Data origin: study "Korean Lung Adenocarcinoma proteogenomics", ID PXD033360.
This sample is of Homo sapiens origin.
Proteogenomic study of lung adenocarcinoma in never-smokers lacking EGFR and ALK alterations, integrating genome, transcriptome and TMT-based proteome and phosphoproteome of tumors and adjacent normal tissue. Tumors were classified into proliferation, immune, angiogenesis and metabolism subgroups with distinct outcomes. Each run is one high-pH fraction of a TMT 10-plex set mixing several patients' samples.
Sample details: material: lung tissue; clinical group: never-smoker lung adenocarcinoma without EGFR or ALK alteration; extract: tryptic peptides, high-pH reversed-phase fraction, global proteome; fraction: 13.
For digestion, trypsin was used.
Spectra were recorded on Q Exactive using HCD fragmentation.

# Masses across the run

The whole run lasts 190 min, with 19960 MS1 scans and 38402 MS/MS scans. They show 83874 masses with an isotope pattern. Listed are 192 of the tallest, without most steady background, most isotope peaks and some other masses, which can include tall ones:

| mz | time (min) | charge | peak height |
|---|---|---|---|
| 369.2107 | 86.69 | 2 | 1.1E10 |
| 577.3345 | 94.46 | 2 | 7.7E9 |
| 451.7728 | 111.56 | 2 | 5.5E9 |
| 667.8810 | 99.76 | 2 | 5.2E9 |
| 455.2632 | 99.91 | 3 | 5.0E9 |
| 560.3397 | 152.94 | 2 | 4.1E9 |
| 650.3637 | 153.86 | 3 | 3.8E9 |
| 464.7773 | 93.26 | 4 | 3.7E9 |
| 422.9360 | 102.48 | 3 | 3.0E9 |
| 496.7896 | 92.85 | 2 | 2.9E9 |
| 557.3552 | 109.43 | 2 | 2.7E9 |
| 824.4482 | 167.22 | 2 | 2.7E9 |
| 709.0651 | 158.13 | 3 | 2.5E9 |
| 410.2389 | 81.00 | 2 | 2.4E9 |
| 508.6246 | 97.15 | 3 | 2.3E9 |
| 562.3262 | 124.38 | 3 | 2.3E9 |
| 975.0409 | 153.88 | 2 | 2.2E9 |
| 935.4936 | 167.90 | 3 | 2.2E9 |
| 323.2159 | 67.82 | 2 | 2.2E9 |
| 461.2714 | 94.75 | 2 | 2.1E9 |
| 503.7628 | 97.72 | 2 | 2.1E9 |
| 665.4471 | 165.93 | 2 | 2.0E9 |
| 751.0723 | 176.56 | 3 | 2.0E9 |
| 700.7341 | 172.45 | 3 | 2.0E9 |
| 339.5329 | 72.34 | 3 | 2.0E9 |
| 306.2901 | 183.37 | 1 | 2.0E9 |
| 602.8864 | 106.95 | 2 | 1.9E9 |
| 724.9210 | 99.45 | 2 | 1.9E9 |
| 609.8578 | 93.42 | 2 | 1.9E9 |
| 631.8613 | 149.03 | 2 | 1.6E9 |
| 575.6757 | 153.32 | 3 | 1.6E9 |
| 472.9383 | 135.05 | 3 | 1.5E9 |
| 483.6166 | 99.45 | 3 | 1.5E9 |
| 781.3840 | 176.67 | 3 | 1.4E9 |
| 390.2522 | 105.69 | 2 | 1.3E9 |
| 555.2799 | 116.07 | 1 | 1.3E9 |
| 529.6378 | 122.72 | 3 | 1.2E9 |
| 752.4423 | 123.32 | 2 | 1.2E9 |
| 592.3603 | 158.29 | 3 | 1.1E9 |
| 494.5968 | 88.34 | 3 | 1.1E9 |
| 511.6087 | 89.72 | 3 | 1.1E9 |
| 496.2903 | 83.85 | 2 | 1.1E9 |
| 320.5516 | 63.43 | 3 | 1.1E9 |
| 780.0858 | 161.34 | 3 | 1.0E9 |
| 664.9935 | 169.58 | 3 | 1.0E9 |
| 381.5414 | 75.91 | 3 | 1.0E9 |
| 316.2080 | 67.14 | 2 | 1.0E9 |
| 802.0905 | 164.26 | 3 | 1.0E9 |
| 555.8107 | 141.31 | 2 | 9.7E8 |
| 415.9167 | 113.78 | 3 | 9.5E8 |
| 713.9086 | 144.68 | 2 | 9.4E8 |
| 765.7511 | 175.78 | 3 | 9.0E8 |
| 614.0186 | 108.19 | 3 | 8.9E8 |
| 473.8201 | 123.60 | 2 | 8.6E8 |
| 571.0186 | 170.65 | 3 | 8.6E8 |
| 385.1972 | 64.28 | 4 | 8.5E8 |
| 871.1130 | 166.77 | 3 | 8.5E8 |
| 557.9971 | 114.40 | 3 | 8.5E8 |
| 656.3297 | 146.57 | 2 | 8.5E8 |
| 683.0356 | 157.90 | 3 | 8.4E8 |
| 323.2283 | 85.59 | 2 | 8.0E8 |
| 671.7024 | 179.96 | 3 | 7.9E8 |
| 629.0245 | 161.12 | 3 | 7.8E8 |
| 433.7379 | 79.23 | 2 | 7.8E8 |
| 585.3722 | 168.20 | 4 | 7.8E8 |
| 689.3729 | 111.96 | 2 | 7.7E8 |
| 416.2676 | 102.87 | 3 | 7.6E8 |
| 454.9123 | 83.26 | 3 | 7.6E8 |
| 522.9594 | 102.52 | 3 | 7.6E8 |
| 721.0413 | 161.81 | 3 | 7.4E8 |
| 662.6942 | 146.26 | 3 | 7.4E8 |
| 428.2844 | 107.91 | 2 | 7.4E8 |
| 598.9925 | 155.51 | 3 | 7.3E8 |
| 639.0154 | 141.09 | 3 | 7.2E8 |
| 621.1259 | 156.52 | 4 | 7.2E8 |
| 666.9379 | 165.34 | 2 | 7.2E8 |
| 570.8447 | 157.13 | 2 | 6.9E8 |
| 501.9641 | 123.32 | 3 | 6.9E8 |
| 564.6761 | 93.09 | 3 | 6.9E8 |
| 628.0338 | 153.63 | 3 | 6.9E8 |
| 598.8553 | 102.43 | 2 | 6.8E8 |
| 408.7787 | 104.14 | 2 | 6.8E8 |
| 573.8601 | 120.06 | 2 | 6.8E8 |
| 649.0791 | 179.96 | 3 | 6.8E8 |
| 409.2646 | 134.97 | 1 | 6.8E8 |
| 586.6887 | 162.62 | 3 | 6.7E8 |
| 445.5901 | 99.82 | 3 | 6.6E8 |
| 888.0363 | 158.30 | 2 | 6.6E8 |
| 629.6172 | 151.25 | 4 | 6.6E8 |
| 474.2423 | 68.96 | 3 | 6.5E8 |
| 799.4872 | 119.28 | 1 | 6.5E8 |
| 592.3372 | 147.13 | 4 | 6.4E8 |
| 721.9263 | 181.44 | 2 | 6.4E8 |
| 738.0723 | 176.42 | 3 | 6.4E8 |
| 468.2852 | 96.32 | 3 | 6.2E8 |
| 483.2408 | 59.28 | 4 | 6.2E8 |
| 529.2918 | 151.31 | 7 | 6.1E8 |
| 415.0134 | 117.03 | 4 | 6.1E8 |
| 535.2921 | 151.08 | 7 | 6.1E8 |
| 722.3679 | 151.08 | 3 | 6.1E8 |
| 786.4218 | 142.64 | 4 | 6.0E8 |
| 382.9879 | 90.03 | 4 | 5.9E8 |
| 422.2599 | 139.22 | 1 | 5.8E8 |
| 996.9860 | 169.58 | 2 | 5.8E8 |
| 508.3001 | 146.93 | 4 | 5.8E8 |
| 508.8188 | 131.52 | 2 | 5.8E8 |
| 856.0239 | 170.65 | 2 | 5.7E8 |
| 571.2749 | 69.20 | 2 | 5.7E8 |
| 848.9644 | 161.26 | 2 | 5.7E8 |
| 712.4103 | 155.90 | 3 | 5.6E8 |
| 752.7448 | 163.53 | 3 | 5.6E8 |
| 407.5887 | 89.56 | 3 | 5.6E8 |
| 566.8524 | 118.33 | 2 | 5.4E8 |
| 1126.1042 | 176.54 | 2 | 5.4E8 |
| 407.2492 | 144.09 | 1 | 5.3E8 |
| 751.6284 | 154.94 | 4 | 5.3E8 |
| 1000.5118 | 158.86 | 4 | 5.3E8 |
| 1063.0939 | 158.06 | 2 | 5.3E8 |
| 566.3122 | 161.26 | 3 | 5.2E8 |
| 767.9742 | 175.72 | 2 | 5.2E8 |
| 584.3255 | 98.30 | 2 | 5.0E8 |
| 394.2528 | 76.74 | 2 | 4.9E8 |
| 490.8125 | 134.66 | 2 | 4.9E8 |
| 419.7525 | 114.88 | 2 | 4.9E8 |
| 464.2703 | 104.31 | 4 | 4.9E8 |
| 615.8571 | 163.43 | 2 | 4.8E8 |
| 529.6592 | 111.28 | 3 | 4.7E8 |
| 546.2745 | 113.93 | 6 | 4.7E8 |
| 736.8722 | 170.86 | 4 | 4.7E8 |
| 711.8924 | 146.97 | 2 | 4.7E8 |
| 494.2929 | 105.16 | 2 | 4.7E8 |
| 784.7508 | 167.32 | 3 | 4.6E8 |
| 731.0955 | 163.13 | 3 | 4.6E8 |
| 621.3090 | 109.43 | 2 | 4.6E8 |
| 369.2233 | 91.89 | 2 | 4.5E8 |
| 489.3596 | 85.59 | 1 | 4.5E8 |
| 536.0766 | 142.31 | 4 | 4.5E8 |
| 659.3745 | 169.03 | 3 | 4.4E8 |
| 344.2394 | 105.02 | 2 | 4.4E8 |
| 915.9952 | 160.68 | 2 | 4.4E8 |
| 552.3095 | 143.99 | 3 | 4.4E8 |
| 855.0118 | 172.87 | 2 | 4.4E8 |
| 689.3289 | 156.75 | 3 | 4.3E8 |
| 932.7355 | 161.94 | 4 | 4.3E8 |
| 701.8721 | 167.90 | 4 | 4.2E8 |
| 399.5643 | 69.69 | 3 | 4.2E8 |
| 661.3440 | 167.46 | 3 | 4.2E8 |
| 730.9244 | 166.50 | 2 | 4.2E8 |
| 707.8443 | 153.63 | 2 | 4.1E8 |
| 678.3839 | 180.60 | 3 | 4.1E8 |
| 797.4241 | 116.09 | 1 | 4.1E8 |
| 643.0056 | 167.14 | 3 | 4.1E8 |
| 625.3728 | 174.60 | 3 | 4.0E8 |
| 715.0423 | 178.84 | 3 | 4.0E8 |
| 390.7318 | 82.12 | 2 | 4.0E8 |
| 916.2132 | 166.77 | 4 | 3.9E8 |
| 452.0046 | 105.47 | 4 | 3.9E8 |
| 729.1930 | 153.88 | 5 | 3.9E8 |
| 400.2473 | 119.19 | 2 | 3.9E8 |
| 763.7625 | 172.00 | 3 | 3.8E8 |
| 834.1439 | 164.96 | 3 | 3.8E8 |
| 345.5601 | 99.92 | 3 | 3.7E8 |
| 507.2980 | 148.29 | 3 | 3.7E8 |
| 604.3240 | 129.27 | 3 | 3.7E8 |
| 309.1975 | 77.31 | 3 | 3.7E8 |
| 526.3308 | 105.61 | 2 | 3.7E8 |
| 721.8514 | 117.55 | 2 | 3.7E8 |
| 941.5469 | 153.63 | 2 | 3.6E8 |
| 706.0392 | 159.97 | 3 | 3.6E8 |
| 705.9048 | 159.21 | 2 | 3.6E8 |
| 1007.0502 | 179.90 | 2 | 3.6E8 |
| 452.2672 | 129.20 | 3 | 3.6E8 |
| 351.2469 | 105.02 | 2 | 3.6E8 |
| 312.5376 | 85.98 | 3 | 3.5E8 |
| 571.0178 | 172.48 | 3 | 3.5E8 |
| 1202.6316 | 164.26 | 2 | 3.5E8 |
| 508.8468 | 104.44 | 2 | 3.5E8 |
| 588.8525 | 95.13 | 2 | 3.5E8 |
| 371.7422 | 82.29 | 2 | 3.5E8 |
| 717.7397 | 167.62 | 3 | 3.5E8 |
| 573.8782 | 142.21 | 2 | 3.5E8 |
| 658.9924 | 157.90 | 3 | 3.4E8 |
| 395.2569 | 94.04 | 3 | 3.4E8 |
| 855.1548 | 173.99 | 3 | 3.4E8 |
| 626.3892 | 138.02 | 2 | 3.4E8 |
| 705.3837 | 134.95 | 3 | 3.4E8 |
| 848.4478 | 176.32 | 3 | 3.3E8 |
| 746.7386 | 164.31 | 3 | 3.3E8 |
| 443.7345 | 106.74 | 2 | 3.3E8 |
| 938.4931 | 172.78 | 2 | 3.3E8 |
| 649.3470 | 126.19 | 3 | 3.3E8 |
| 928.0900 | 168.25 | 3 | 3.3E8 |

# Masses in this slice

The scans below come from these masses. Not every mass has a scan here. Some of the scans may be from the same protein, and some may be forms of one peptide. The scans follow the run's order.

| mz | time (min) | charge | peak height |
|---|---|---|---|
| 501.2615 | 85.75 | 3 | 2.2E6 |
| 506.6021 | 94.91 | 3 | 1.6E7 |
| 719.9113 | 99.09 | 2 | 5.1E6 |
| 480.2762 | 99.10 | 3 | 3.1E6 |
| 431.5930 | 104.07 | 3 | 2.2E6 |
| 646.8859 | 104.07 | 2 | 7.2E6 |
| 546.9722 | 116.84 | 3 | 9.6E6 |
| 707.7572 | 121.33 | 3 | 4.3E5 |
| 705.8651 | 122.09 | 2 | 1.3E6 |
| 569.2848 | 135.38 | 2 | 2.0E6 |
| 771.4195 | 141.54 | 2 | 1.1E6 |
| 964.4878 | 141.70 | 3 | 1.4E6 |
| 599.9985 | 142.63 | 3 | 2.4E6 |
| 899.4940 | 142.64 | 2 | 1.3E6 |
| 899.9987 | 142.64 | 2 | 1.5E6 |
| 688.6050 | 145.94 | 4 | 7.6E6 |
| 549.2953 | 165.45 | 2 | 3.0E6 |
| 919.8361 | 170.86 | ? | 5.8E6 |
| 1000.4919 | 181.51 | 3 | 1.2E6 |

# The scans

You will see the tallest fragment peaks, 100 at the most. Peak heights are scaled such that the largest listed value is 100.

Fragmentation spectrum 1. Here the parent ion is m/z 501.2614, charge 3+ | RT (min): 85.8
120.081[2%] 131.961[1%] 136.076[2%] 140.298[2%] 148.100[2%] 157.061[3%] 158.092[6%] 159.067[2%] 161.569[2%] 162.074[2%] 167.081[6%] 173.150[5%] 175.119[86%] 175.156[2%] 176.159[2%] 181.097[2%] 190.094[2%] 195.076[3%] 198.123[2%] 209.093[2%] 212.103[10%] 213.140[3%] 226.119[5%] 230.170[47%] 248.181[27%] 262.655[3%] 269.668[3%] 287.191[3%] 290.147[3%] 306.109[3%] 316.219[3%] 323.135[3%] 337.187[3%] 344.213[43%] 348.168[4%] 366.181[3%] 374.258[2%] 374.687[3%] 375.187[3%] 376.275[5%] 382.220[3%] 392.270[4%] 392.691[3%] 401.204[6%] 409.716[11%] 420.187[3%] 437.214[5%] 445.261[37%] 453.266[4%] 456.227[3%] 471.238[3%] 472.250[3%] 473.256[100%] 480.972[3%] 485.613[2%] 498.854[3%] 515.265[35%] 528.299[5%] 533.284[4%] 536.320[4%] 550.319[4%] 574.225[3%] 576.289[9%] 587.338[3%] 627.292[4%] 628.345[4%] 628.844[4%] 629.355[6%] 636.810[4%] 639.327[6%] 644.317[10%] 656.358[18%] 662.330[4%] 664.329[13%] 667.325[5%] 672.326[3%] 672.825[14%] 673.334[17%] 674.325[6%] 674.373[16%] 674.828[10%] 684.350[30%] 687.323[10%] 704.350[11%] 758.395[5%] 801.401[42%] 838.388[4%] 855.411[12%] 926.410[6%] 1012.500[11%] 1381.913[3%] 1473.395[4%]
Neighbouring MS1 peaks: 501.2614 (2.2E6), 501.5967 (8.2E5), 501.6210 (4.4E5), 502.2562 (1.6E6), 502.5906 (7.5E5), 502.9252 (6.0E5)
Call: (+229.16)-NEPNPQRFDR
Match probability: 0.99
Ion assignments: 175.119 y1, 290.147 y2, 437.214 y3, 409.716 y6^2, 515.265 y8^2, 344.213 b1, 473.256 b2, 684.350 b4, 533.284 b7^2, 664.329 b9^2, 158.092 y1-17, 420.187 y3-17, 576.289 y4-17, 704.350 y5-17, 801.401 y6-17, 401.204 y6-17^2, 1012.500 y8-17, 456.227 b2-17, 667.325 b4-17, 316.219 a1, 445.261 a2, 656.358 a4, 198.123 internal PQ-28, 212.103 internal PN, 226.119 internal PQ, 382.220 internal PQR, 644.317 internal PQRFD, 120.081 imm(F), 230.170 tag ion

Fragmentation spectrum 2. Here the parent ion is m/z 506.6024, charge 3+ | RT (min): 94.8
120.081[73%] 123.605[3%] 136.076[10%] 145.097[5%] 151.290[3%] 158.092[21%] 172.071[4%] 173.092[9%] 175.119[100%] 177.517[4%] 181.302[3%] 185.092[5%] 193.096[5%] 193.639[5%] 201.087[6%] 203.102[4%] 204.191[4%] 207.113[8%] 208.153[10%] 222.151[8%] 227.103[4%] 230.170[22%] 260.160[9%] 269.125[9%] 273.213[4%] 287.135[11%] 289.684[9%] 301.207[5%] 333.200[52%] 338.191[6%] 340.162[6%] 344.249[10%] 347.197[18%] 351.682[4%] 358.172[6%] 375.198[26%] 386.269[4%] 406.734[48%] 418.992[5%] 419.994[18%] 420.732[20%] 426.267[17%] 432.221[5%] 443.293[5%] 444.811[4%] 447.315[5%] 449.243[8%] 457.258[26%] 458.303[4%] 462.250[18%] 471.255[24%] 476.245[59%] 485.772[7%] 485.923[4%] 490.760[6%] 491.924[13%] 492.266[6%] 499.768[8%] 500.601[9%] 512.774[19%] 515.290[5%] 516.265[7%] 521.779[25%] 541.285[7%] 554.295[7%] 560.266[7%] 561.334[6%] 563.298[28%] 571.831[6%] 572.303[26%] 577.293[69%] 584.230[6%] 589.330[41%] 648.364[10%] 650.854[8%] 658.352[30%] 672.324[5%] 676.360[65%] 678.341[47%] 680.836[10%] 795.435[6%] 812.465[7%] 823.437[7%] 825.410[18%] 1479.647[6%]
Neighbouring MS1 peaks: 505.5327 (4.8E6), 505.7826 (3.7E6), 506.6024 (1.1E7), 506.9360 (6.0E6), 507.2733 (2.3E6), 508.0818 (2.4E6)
Call: (+229.16)-RGYSFTTTAER
Match probability: 0.99
Ion assignments: 175.119 y1, 375.198 y3, 476.245 y4, 577.293 y5, 678.341 y6, 825.410 y7, 386.269 b1, 193.639 b1^2, 443.293 b2, 222.151 b2^2, 347.197 b4^2, 420.732 b5^2, 471.255 b6^2, 521.779 b7^2, 572.303 b8^2, 158.092 y1-17, 287.135 y2-17, 358.172 y3-17, 560.266 y5-17, 426.267 b2-17, 589.330 b3-17, 676.360 b4-17, 338.191 b4-18^2, 823.437 b5-17, 462.250 b6-18^2, 512.774 b7-18^2, 563.298 b8-18^2, 500.601 precursor-18^3, 145.097 internal TA-28, 173.092 internal TA, 185.092 internal TT-18, 201.087 internal AE, 203.102 internal TT, 120.081 imm(F), 136.076 imm(Y), 230.170 tag ion

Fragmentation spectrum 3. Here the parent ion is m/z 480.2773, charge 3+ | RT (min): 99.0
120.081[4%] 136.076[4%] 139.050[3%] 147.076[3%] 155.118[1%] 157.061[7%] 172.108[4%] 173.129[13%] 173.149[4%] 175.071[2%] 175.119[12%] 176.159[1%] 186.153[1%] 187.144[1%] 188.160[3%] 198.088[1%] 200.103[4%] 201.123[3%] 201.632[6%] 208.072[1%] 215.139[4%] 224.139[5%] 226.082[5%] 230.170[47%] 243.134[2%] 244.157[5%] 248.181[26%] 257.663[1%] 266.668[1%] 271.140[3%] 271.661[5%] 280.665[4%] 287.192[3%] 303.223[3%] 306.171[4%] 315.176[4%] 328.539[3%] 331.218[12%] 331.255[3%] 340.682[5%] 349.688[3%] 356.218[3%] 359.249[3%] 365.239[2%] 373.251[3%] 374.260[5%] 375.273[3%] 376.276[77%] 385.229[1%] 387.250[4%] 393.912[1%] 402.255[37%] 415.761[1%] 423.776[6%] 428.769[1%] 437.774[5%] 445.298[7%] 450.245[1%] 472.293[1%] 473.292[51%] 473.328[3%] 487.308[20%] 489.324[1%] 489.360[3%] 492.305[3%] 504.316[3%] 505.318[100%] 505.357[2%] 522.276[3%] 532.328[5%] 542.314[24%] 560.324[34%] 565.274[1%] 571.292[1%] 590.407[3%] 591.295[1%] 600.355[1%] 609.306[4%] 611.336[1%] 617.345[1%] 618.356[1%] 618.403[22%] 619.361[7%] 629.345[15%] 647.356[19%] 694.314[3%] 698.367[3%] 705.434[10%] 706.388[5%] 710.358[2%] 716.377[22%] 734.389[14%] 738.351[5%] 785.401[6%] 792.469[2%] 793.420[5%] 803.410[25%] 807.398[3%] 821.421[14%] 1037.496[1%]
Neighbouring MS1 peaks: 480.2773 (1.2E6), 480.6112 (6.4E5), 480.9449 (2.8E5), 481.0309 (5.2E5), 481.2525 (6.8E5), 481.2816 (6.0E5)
Call: (+229.16)-TAASSSSLEK(+229.16)
Match probability: 0.99
Ion assignments: 376.276 y1, 505.318 y2, 618.403 y3, 705.434 y4, 792.469 y5, 331.218 b1, 402.255 b2, 473.292 b3, 560.324 b4, 647.356 b5, 734.389 b6, 821.421 b7, 359.249 y1-17, 487.308 y2-18, 244.157 y2-18^2, 542.314 b4-18, 629.345 b5-18, 716.377 b6-18, 803.410 b7-18, 303.223 a1, 374.260 a2, 445.298 a3, 532.328 a4, 619.361 a5, 793.420 a7, 147.076 internal SS-28, 157.061 internal SS-18, 173.129 internal SL-28, 175.071 internal SS, 201.123 internal SL, 215.139 internal LE-28, 243.134 internal LE, 230.170 tag ion

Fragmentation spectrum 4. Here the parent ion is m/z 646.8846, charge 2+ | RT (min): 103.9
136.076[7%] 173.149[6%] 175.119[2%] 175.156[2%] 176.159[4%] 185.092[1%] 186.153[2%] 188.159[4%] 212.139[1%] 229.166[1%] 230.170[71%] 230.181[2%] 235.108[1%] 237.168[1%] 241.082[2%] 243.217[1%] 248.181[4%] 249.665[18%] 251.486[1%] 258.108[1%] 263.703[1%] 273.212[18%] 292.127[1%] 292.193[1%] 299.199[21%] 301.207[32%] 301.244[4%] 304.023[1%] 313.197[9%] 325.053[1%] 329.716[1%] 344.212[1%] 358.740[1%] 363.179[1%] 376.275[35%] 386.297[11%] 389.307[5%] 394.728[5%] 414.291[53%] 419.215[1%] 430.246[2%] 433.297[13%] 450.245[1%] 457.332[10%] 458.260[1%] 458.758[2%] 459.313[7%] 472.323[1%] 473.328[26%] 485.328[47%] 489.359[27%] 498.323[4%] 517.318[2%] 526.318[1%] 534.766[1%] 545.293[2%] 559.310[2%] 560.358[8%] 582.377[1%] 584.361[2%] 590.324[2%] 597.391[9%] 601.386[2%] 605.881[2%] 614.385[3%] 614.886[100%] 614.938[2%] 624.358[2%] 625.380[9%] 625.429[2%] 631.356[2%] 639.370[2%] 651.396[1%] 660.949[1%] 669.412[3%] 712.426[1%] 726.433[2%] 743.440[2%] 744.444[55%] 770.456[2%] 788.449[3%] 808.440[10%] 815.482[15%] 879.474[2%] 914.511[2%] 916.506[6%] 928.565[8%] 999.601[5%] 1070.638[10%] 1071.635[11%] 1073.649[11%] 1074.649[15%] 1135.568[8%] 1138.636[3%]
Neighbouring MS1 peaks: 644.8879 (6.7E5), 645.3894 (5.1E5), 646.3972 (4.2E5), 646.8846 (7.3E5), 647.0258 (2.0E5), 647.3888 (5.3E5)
Call: (+229.16)-ALAPSTM(+15.99)K(+229.16)
Match probability: 0.99
Ion assignments: 376.275 y1, 624.358 y3, 808.440 y5, 879.474 y6, 301.207 b1, 414.291 b2, 485.328 b3, 582.377 b4, 669.412 b5, 770.456 b6, 459.313 y2-64, 560.358 y3-64, 744.444 y5-64, 815.482 y6-64, 928.565 y7-64, 651.396 b5-18, 273.212 a1, 386.297 a2, 457.332 a3, 614.886 precursor-64^2, 230.170 tag ion

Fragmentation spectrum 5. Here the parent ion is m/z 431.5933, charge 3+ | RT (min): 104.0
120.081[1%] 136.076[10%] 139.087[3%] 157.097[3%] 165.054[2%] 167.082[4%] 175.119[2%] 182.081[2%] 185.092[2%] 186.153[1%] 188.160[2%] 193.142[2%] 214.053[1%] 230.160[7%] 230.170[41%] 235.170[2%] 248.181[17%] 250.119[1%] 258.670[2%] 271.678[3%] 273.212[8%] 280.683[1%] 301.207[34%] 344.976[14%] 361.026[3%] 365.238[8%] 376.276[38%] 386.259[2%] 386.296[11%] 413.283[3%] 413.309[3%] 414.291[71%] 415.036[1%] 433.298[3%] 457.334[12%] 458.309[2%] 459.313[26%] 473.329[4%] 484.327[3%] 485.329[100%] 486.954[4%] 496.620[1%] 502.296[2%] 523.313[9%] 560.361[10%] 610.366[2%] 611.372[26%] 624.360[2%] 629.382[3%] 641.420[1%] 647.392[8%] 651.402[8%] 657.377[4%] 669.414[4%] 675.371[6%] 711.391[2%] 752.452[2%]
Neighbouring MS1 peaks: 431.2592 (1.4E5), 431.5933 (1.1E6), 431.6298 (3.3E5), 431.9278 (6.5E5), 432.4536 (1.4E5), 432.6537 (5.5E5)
The same neutral mass as scan 4, in a different charge state and at about the same time. Recurring here: that scan's b1, b2, b3, b5, y1 and y3.
Call: (+229.16)-ALAPSTM(+15.99)K(+229.16)
Match probability: 0.99
Ion assignments: 376.276 y1, 523.313 y2, 624.360 y3, 711.391 y4, 301.207 b1, 414.291 b2, 485.329 b3, 669.414 b5, 459.313 y2-64, 560.361 y3-64, 647.392 y4-64, 651.402 b5-18, 752.452 b6-18, 273.212 a1, 386.296 a2, 457.334 a3, 641.420 a5, 157.097 internal PS-28, 167.082 internal PS-18, 185.092 internal PS, 230.170 tag ion

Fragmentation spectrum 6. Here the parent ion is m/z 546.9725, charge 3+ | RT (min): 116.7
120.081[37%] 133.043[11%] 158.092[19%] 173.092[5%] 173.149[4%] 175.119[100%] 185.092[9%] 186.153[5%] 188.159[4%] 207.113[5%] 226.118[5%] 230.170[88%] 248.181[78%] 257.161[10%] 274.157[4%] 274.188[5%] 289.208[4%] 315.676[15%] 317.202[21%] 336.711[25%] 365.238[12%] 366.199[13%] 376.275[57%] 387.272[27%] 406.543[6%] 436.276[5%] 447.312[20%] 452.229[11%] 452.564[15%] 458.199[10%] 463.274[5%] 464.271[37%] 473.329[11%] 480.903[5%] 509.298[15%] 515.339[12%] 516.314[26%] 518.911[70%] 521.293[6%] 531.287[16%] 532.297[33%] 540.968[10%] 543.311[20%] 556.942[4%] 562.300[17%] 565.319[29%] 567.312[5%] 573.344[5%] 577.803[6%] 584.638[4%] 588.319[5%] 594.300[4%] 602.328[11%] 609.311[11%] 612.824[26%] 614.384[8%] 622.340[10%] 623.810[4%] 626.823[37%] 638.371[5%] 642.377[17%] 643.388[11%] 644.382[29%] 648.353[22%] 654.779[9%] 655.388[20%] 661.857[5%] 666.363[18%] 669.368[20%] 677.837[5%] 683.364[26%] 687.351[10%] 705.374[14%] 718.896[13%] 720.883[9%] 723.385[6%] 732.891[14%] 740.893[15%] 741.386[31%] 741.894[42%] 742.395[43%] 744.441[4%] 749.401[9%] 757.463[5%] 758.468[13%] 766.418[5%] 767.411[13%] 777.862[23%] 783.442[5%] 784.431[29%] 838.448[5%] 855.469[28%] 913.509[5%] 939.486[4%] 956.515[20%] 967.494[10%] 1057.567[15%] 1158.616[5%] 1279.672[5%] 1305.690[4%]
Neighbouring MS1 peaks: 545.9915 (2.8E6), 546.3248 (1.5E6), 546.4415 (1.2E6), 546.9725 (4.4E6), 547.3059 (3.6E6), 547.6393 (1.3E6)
Call: (+229.16)-SFTTTAEREIVR
Match probability: 0.99
Ion assignments: 175.119 y1, 274.188 y2, 387.272 y3, 516.314 y4, 336.711 y5^2, 588.319 y10^2, 661.857 y11^2, 317.202 b1, 464.271 b2, 565.319 b3, 666.363 b4, 767.411 b5, 838.448 b6, 967.494 b7, 562.300 b8^2, 626.823 b9^2, 683.364 b10^2, 158.092 y1-17, 257.161 y2-17, 655.388 y5-17, 783.442 y6-18, 784.431 y6-17, 855.469 y7-17, 956.515 y8-17, 1057.567 y9-17, 1158.616 y10-17, 1305.690 y11-17, 648.353 b4-18, 749.401 b5-18, 289.208 a1, 436.276 a2, 638.371 a4, 540.968 precursor-18^3, 120.081 imm(F), 230.170 tag ion

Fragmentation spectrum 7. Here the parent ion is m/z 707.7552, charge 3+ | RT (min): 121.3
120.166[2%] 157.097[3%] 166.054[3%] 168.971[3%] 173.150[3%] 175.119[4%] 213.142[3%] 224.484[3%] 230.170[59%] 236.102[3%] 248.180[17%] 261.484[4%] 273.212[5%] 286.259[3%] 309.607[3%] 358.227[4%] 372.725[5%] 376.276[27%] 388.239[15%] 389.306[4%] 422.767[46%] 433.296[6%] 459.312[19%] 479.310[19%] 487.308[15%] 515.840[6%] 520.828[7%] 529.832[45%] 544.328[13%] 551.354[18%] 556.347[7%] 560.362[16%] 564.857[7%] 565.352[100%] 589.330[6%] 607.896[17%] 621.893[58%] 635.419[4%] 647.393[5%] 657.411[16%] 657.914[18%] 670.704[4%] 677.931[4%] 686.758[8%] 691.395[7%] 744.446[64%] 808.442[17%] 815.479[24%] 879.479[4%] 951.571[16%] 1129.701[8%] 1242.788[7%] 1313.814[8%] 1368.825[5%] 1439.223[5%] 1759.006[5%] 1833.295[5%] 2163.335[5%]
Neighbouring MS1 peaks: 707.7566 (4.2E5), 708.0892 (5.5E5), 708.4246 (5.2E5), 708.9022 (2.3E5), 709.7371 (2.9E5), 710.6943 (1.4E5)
Compared with scan 5, this peptide measures about 828.49 Da heavier. Shared peaks include that scan's y1. Moved by the same mass: that scan's b1 to 1129.701 (b6 here), b2 to 1242.788 (b7 here), b3 to 1313.814 (b8 here).
Call: (+229.16)-QK(+229.16)EITALAPSTM(+15.99)K(+229.16)
Match probability: 0.95
Ion assignments: 376.276 y1, 808.442 y5, 879.479 y6, 358.227 b1, 422.767 b3^2, 479.310 b4^2, 529.832 b5^2, 1129.701 b6, 565.352 b6^2, 1242.788 b7, 621.893 b7^2, 1313.814 b8, 657.411 b8^2, 459.312 y2-64, 560.362 y3-64, 647.393 y4-64, 744.446 y5-64, 815.479 y6-64, 520.828 b5-18^2, 556.347 b6-18^2, 487.308 internal K(+229.16)E, 230.170 tag ion, 657.914 b8^2 M+1

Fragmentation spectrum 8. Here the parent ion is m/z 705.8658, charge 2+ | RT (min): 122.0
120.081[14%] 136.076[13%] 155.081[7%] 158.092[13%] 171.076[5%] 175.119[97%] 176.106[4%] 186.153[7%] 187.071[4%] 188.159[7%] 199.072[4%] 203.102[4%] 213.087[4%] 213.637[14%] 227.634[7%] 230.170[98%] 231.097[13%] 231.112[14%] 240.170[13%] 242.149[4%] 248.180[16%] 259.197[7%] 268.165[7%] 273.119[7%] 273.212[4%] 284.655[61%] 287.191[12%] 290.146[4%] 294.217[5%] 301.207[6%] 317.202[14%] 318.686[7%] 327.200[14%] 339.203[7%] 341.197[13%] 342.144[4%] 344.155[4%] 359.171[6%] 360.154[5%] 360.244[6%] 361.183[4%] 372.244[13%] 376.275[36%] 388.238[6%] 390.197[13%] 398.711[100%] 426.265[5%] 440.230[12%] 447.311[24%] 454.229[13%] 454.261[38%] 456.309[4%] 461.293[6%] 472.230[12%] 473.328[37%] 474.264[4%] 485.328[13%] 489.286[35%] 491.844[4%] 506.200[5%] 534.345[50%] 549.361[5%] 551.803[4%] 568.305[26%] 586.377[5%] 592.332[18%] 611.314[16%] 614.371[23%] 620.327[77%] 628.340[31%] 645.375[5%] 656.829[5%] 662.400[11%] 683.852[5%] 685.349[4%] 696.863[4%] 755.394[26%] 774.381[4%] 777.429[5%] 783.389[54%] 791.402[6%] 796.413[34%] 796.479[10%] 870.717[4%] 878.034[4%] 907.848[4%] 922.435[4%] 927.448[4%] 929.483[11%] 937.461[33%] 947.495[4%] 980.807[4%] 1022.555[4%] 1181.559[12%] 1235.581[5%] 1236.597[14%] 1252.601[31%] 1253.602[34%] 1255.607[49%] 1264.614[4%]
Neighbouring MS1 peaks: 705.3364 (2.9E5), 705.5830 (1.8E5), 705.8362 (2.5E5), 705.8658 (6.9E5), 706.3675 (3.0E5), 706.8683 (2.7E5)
Call: (+229.16)-GTTMYPGIADR
Match probability: 0.99
Ion assignments: 175.119 y1, 290.146 y2, 361.183 y3, 474.264 y4, 628.340 y6, 791.402 y7, 922.435 y8, 287.191 b1, 388.238 b2, 489.286 b3, 620.327 b4, 783.389 b5, 937.461 b7, 1236.597 b10, 158.092 y1-17, 273.119 y2-17, 344.155 y3-17, 611.314 y6-17, 774.381 y7-17, 259.197 a1, 360.244 a2, 461.293 a3, 592.332 a4, 755.394 a5, 696.863 precursor-18^2, 242.149 internal GIA, 268.165 internal PGI, 339.203 internal PGIA, 454.229 internal PGIAD, 136.076 imm(Y), 230.170 tag ion

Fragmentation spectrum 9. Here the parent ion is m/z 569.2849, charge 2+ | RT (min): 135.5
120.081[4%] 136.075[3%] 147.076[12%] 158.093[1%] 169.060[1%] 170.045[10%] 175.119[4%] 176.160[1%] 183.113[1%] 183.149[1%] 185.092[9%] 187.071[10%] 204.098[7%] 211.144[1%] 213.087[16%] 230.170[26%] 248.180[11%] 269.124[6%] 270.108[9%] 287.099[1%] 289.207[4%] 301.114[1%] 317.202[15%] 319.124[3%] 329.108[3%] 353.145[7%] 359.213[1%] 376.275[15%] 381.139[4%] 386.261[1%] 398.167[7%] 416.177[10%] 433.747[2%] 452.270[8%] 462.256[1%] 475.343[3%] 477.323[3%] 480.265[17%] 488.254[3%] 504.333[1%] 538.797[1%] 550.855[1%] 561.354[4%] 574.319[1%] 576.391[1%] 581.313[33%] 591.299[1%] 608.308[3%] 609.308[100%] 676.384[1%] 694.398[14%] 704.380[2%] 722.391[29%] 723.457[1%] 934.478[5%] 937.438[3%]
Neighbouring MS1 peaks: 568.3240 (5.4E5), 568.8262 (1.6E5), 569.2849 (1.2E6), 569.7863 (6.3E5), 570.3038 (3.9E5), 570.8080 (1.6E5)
Call: (+229.16)-SYELPDGQ
Match probability: 0.99
Ion assignments: 147.076 y1, 204.098 y2, 319.124 y3, 416.177 y4, 317.202 b1, 480.265 b2, 609.308 b3, 722.391 b4, 934.478 b6, 187.071 y2-17, 301.114 y3-18, 398.167 y4-18, 462.256 b2-18, 591.299 b3-18, 704.380 b4-18, 289.207 a1, 452.270 a2, 581.313 a3, 694.398 a4, 183.149 internal LP-28, 185.092 internal PD-28, 211.144 internal LP, 213.087 internal PD, 270.108 internal PDG, 136.075 imm(Y), 230.170 tag ion

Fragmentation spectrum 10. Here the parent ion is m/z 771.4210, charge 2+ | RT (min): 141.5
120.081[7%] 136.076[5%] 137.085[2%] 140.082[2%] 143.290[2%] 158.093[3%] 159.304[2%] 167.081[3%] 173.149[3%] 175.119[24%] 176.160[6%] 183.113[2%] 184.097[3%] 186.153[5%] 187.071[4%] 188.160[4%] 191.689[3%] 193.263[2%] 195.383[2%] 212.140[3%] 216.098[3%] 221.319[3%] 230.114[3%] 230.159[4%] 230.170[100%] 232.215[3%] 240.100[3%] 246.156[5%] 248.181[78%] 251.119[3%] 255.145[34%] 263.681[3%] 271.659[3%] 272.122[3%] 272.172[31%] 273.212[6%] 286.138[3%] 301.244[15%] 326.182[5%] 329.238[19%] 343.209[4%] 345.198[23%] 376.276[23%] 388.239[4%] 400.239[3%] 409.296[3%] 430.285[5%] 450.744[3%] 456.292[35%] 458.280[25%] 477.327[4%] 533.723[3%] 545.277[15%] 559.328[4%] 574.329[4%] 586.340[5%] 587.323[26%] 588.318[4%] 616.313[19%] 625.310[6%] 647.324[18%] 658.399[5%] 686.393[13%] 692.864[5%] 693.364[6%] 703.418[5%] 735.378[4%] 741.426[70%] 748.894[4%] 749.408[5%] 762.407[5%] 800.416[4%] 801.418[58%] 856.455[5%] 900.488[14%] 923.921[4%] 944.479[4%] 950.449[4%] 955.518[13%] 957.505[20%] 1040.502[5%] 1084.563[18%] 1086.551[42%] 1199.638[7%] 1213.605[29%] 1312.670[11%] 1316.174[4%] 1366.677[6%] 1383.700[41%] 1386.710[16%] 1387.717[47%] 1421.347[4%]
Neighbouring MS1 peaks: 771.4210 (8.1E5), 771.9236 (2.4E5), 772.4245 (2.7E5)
Call: (+229.16)-VEEVDVGEIAPR
Match probability: 0.99
Ion assignments: 175.119 y1, 272.172 y2, 343.209 y3, 456.292 y4, 741.426 y7, 856.455 y8, 955.518 y9, 1084.563 y10, 1213.605 y11, 329.238 b1, 458.280 b2, 587.323 b3, 686.393 b4, 801.418 b5, 900.488 b6, 957.505 b7, 1086.551 b8, 1199.638 b9, 158.093 y1-17, 255.145 y2-17, 326.182 y3-17, 301.244 a1, 430.285 a2, 559.328 a3, 658.399 a4, 187.071 internal GE, 272.122 internal DVG, 286.138 internal VGE, 230.170 tag ion

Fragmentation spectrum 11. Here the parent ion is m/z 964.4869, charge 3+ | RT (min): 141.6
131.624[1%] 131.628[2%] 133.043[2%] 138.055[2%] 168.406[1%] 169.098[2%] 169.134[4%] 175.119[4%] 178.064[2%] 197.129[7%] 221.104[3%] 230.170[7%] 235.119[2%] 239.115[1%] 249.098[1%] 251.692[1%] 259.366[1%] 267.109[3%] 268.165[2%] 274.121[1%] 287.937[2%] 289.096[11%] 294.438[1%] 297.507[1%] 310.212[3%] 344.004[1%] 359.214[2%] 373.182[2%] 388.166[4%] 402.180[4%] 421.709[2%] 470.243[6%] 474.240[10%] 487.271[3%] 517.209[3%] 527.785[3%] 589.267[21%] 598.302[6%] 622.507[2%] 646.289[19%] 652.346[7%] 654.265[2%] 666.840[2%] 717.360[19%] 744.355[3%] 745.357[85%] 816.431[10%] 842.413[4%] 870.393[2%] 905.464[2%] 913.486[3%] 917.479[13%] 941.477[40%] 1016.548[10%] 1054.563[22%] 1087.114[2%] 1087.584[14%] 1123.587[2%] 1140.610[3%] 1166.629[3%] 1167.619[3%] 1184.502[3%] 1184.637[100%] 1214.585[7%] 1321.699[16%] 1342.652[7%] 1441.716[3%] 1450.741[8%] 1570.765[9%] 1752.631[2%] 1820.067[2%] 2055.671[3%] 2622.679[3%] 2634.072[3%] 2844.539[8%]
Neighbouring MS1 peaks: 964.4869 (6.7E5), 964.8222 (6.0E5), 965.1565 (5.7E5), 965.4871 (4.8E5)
Call: (+229.16)-EDDGVPVIC(+57.02)QVEHPAVTGNLQTQR
Match probability: 0.99
Ion assignments: 175.119 y1, 816.431 y7, 917.479 y8, 1016.548 y9, 1087.584 y10, 1184.637 y11, 1321.699 y12, 1450.741 y13, 1123.587 y20^2, 359.214 b1, 474.240 b2, 589.267 b3, 646.289 b4, 745.357 b5, 842.413 b6, 941.477 b7, 1054.563 b8, 1214.585 b9, 1342.652 b10, 1441.716 b11, 1570.765 b12, 1166.629 y11-18, 1167.619 y11-17, 652.346 y12-18^2, 717.360 y13-17^2, 913.486 a7, 169.098 internal PA, 169.134 internal VP-28, 197.129 internal VP, 235.119 internal HP, 239.115 internal EH-28, 249.098 internal EH-18, 267.109 internal EH, 268.165 internal PAV, 274.121 internal IC(+57.02), 289.096 internal C(+57.02)Q, 310.212 internal PVI, 388.166 internal C(+57.02)QV, 402.180 internal IC(+57.02)Q, 470.243 internal PVIC(+57.02), 517.209 internal C(+57.02)QVE, 598.302 internal PVIC(+57.02)Q, 133.043 imm(C(cam)), 230.170 tag ion

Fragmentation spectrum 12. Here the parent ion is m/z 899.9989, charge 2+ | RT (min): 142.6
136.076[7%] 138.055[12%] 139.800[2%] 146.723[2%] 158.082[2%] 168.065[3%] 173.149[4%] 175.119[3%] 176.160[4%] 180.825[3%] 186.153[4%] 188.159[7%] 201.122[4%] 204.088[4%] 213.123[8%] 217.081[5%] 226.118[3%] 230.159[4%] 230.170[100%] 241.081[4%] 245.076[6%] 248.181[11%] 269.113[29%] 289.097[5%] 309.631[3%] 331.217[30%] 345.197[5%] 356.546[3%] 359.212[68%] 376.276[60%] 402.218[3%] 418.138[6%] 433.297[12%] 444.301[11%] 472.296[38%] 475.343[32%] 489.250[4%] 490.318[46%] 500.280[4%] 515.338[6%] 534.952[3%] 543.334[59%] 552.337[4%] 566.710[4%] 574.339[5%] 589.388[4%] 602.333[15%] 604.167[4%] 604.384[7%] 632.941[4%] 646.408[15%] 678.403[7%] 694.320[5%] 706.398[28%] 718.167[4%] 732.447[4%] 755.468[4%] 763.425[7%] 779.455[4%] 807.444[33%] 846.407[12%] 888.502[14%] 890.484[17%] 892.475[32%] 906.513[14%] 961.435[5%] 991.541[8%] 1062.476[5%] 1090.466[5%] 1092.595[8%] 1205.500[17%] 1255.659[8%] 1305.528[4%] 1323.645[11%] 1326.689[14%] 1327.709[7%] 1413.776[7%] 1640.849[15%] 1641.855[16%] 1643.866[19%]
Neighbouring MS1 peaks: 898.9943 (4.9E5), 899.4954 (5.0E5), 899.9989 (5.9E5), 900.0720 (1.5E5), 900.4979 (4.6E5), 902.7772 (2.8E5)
Call: (+229.16)-ELAYTVC(+57.02)QEVK(+229.16) isolated at M+1
Match probability: 0.99
Ion assignments: 376.276 y1, 475.343 y2, 604.384 y3, 732.447 y4, 892.475 y5, 991.541 y6, 1092.595 y7, 1255.659 y8, 1326.689 y9, 359.212 b1, 472.296 b2, 543.334 b3, 706.398 b4, 807.444 b5, 906.513 b6, 1323.645 b9, 888.502 b6-18, 331.217 a1, 444.301 a2, 515.338 a3, 678.403 a4, 779.455 a5, 890.484 precursor-18^2, 201.122 internal TV, 289.097 internal C(+57.02)Q, 418.138 internal C(+57.02)QE, 136.076 imm(Y), 230.170 tag ion

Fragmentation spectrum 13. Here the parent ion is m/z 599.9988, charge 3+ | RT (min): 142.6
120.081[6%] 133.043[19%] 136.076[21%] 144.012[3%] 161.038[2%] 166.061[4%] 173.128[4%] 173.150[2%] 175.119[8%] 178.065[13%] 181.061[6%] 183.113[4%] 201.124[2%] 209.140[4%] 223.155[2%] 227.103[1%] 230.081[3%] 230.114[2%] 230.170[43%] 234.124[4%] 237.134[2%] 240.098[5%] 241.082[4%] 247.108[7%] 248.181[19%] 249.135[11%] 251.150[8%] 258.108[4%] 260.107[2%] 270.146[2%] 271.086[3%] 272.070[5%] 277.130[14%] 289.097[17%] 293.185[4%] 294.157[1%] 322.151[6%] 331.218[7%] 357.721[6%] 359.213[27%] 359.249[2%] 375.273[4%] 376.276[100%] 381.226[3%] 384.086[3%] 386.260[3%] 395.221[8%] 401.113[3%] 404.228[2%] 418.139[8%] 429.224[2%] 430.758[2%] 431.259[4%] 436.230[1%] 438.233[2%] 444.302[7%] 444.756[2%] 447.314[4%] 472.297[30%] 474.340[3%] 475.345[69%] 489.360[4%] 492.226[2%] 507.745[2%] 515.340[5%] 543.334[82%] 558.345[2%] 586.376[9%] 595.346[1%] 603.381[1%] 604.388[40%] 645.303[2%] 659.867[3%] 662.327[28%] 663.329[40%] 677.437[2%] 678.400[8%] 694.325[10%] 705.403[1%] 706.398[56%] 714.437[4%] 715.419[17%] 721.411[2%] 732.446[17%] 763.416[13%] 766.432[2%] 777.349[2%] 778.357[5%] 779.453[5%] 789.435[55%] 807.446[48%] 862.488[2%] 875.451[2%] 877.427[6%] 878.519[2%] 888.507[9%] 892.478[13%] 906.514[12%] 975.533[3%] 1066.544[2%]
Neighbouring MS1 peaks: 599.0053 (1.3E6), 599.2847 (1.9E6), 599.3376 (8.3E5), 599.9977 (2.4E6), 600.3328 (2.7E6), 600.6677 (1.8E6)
Call: (+229.16)-ELAYTVC(+57.02)QEVK(+229.16)
Match probability: 0.99
Ion assignments: 376.276 y1, 475.345 y2, 604.388 y3, 732.446 y4, 892.478 y5, 359.213 b1, 472.297 b2, 543.334 b3, 706.398 b4, 807.446 b5, 906.514 b6, 1066.544 b7, 359.249 y1-17, 586.376 y3-18, 714.437 y4-18, 715.419 y4-17, 357.721 y4-18^2, 875.451 y5-17, 438.233 y5-17^2, 789.435 b5-18, 888.507 b6-18, 331.218 a1, 444.302 a2, 515.340 a3, 678.400 a4, 779.453 a5, 878.519 a6, 173.128 internal TV-28, 183.113 internal TV-18, 201.124 internal TV, 230.114 internal QE-28, 240.098 internal QE-18, 258.108 internal QE, 260.107 internal VC(+57.02), 289.097 internal C(+57.02)Q, 418.139 internal C(+57.02)QE, 133.043 imm(C(cam)), 136.076 imm(Y), 230.170 tag ion

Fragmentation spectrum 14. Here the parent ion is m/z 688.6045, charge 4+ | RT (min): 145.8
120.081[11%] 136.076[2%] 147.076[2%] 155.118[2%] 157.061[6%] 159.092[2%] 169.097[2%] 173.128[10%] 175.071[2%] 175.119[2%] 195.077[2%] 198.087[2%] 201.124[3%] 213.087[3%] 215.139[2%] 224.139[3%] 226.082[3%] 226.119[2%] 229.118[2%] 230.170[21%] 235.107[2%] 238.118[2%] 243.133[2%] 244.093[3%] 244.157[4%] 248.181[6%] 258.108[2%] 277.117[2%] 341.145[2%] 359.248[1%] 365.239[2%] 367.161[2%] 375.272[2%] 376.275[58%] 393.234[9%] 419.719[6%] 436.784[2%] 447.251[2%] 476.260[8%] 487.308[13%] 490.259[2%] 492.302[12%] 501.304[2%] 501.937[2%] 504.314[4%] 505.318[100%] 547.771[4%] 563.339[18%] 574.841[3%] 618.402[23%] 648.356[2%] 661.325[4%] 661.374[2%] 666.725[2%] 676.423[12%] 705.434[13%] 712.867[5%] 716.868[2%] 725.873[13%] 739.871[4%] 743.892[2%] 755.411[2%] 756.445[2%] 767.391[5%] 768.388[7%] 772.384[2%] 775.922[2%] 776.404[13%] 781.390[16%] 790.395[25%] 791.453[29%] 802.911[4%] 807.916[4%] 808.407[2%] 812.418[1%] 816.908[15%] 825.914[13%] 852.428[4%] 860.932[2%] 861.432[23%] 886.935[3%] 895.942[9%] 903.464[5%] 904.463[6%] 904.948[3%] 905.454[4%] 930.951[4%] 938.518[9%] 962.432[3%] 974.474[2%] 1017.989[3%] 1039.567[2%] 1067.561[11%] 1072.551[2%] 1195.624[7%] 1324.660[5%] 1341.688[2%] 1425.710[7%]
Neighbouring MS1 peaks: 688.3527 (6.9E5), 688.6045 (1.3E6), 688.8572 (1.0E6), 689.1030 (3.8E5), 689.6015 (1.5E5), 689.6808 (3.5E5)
Relative to scan 3, the neutral mass is about 1312.58 Da heavier. Recurring here: that scan's y1, y2, y3 and y4.
Call: (+229.16)-YVALDFEQEM(+15.99)ATAASSSSLEK(+229.16)
Match probability: 0.90
Ion assignments: 376.275 y1, 505.318 y2, 618.402 y3, 705.434 y4, 393.234 b1, 492.302 b2, 563.339 b3, 676.423 b4, 791.453 b5, 938.518 b6, 1067.561 b7, 1195.624 b8, 1324.660 b9, 359.248 y1-17, 487.308 y2-18, 244.157 y2-18^2, 365.239 a1, 1039.567 a7, 147.076 internal SS-28, 157.061 internal SS-18, 173.128 internal SL-28, 175.071 internal SS, 201.124 internal SL, 215.139 internal LE-28, 229.118 internal LD, 243.133 internal LE, 258.108 internal EQ, 277.117 internal FE, 120.081 imm(F), 136.076 imm(Y), 230.170 tag ion

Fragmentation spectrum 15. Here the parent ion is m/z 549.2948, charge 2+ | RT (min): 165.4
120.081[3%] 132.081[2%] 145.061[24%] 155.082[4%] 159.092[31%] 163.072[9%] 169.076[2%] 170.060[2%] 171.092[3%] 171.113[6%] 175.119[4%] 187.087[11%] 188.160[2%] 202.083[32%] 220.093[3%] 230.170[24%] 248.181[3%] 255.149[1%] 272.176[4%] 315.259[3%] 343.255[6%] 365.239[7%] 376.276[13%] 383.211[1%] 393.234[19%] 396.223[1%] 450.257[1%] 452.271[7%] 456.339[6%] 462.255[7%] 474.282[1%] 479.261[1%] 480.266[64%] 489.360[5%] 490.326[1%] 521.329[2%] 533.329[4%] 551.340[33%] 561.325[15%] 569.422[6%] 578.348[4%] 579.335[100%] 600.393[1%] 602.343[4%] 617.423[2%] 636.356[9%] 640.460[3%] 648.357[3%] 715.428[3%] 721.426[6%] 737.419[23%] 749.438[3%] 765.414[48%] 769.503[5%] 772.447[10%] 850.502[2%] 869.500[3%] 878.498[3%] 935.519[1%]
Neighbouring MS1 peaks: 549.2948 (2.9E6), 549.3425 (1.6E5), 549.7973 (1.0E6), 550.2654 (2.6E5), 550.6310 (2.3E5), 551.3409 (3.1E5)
Call: (+229.16)-YSVWIGGS
Match probability: 0.98
Ion assignments: 163.072 y2, 220.093 y3, 393.234 b1, 480.266 b2, 579.335 b3, 765.414 b4, 878.498 b5, 935.519 b6, 145.061 y2-18, 202.083 y3-18, 462.255 b2-18, 561.325 b3-18, 365.239 a1, 452.271 a2, 551.340 a3, 737.419 a4, 850.502 a5, 171.113 internal IG, 159.092 imm(W), 230.170 tag ion

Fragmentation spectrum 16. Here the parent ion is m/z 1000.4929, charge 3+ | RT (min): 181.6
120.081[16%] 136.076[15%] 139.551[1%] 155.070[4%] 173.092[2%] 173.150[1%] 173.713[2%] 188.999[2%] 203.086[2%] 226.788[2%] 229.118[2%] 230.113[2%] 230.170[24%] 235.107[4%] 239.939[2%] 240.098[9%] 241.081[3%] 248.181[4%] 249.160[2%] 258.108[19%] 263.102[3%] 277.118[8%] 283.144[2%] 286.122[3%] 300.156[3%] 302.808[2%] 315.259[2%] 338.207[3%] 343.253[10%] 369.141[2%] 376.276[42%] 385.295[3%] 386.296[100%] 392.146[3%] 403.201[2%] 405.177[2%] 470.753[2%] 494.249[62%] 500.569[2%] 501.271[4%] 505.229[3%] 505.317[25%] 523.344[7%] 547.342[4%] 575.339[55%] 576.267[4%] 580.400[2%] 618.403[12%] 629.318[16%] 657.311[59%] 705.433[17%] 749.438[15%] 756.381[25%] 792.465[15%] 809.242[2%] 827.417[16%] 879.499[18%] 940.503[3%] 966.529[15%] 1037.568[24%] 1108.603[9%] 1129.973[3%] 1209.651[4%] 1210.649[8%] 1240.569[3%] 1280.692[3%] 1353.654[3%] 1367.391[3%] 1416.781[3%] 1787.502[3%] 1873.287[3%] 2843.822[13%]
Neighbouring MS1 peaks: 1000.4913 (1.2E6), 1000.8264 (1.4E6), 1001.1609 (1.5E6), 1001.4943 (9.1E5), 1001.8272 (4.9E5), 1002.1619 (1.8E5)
Compared with scan 3, this peptide measures about 1560.65 Da heavier. Recurring here: that scan's y1, y2, y3, y4 and y5.
Call: (+229.16)-LC(+47.98)YVALDFEQEMATAASSSSLEK(+229.16)
Match probability: 0.90
Ion assignments: 376.276 y1, 505.317 y2, 618.403 y3, 705.433 y4, 792.465 y5, 879.499 y6, 966.529 y7, 1037.568 y8, 1108.603 y9, 1209.651 y10, 1280.692 y11, 343.253 b1, 494.249 b2, 657.311 b3, 756.381 b4, 827.417 b5, 940.503 b6, 315.259 a1, 629.318 a3, 173.092 internal AT, 203.086 internal MA, 229.118 internal LD, 230.113 internal AAS, 235.107 internal DF-28, 240.098 internal EQ-18, 258.108 internal EQ, 263.102 internal DF, 277.118 internal FE, 300.156 internal ALD, 392.146 internal DFE, 405.177 internal FEQ, 505.229 internal LDFE, 120.081 imm(F), 136.076 imm(Y), 230.170 tag ion

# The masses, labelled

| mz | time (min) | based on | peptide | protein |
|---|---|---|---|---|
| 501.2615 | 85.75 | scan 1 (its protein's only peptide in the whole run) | (+229.16)-NEPNPQRFDR | B4GALT1 (rests on one peptide) |
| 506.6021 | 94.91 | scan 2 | (+229.16)-RGYSFTTTAER | ACTB (or a close relative) |
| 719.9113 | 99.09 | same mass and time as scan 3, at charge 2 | (+229.16)-TAASSSSLEK(+229.16) | ACTB (or a close relative) |
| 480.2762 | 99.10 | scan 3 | (+229.16)-TAASSSSLEK(+229.16) | ACTB (or a close relative) |
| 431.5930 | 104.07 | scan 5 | (+229.16)-ALAPSTM(+15.99)K(+229.16) | ACTB (or a close relative) |
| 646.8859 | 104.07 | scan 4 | (+229.16)-ALAPSTM(+15.99)K(+229.16) | ACTB (or a close relative) |
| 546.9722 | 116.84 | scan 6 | (+229.16)-SFTTTAEREIVR | ACTB (or a close relative) |
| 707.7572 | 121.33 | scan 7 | (+229.16)-QK(+229.16)EITALAPSTM(+15.99)K(+229.16) | ACTB (or a close relative) |
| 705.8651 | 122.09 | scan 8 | (+229.16)-GTTMYPGIADR | ACTB (or a close relative) |
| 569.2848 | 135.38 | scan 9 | (+229.16)-SYELPDGQ | ACTB (or a close relative) |
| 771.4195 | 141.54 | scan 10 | (+229.16)-VEEVDVGEIAPR | AIMP1 |
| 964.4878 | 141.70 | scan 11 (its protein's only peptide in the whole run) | (+229.16)-EDDGVPVIC(+57.02)QVEHPAVTGNLQTQR | CADM1 (rests on one peptide) |
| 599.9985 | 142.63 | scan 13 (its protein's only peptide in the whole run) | (+229.16)-ELAYTVC(+57.02)QEVK(+229.16) | WARS2 (rests on one peptide) |
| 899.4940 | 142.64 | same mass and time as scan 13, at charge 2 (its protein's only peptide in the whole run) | (+229.16)-ELAYTVC(+57.02)QEVK(+229.16) | WARS2 (rests on one peptide) |
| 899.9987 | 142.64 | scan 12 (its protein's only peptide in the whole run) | (+229.16)-ELAYTVC(+57.02)QEVK(+229.16) isolated at M+1 | WARS2 (rests on one peptide) |
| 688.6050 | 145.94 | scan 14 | (+229.16)-YVALDFEQEM(+15.99)ATAASSSSLEK(+229.16) | ACTB (or a close relative) |
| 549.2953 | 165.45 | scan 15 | (+229.16)-YSVWIGGS | ACTB (or a close relative) |
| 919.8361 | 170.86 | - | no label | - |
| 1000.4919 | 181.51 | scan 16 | (+229.16)-LC(+47.98)YVALDFEQEMATAASSSSLEK(+229.16) | ACTB (or a close relative) |

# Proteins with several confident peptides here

- Scans 2, 3, 4, 5, 6, 7, 8, 9, 14, 15 and 16: 10 peptides of Actin, cytoplasmic 1 (ACTB, P60709). These scans cover residues 196-210, 216-246, 302-312, 314-326 and 337-344 of its 375 residues. Each could also come from a close relative.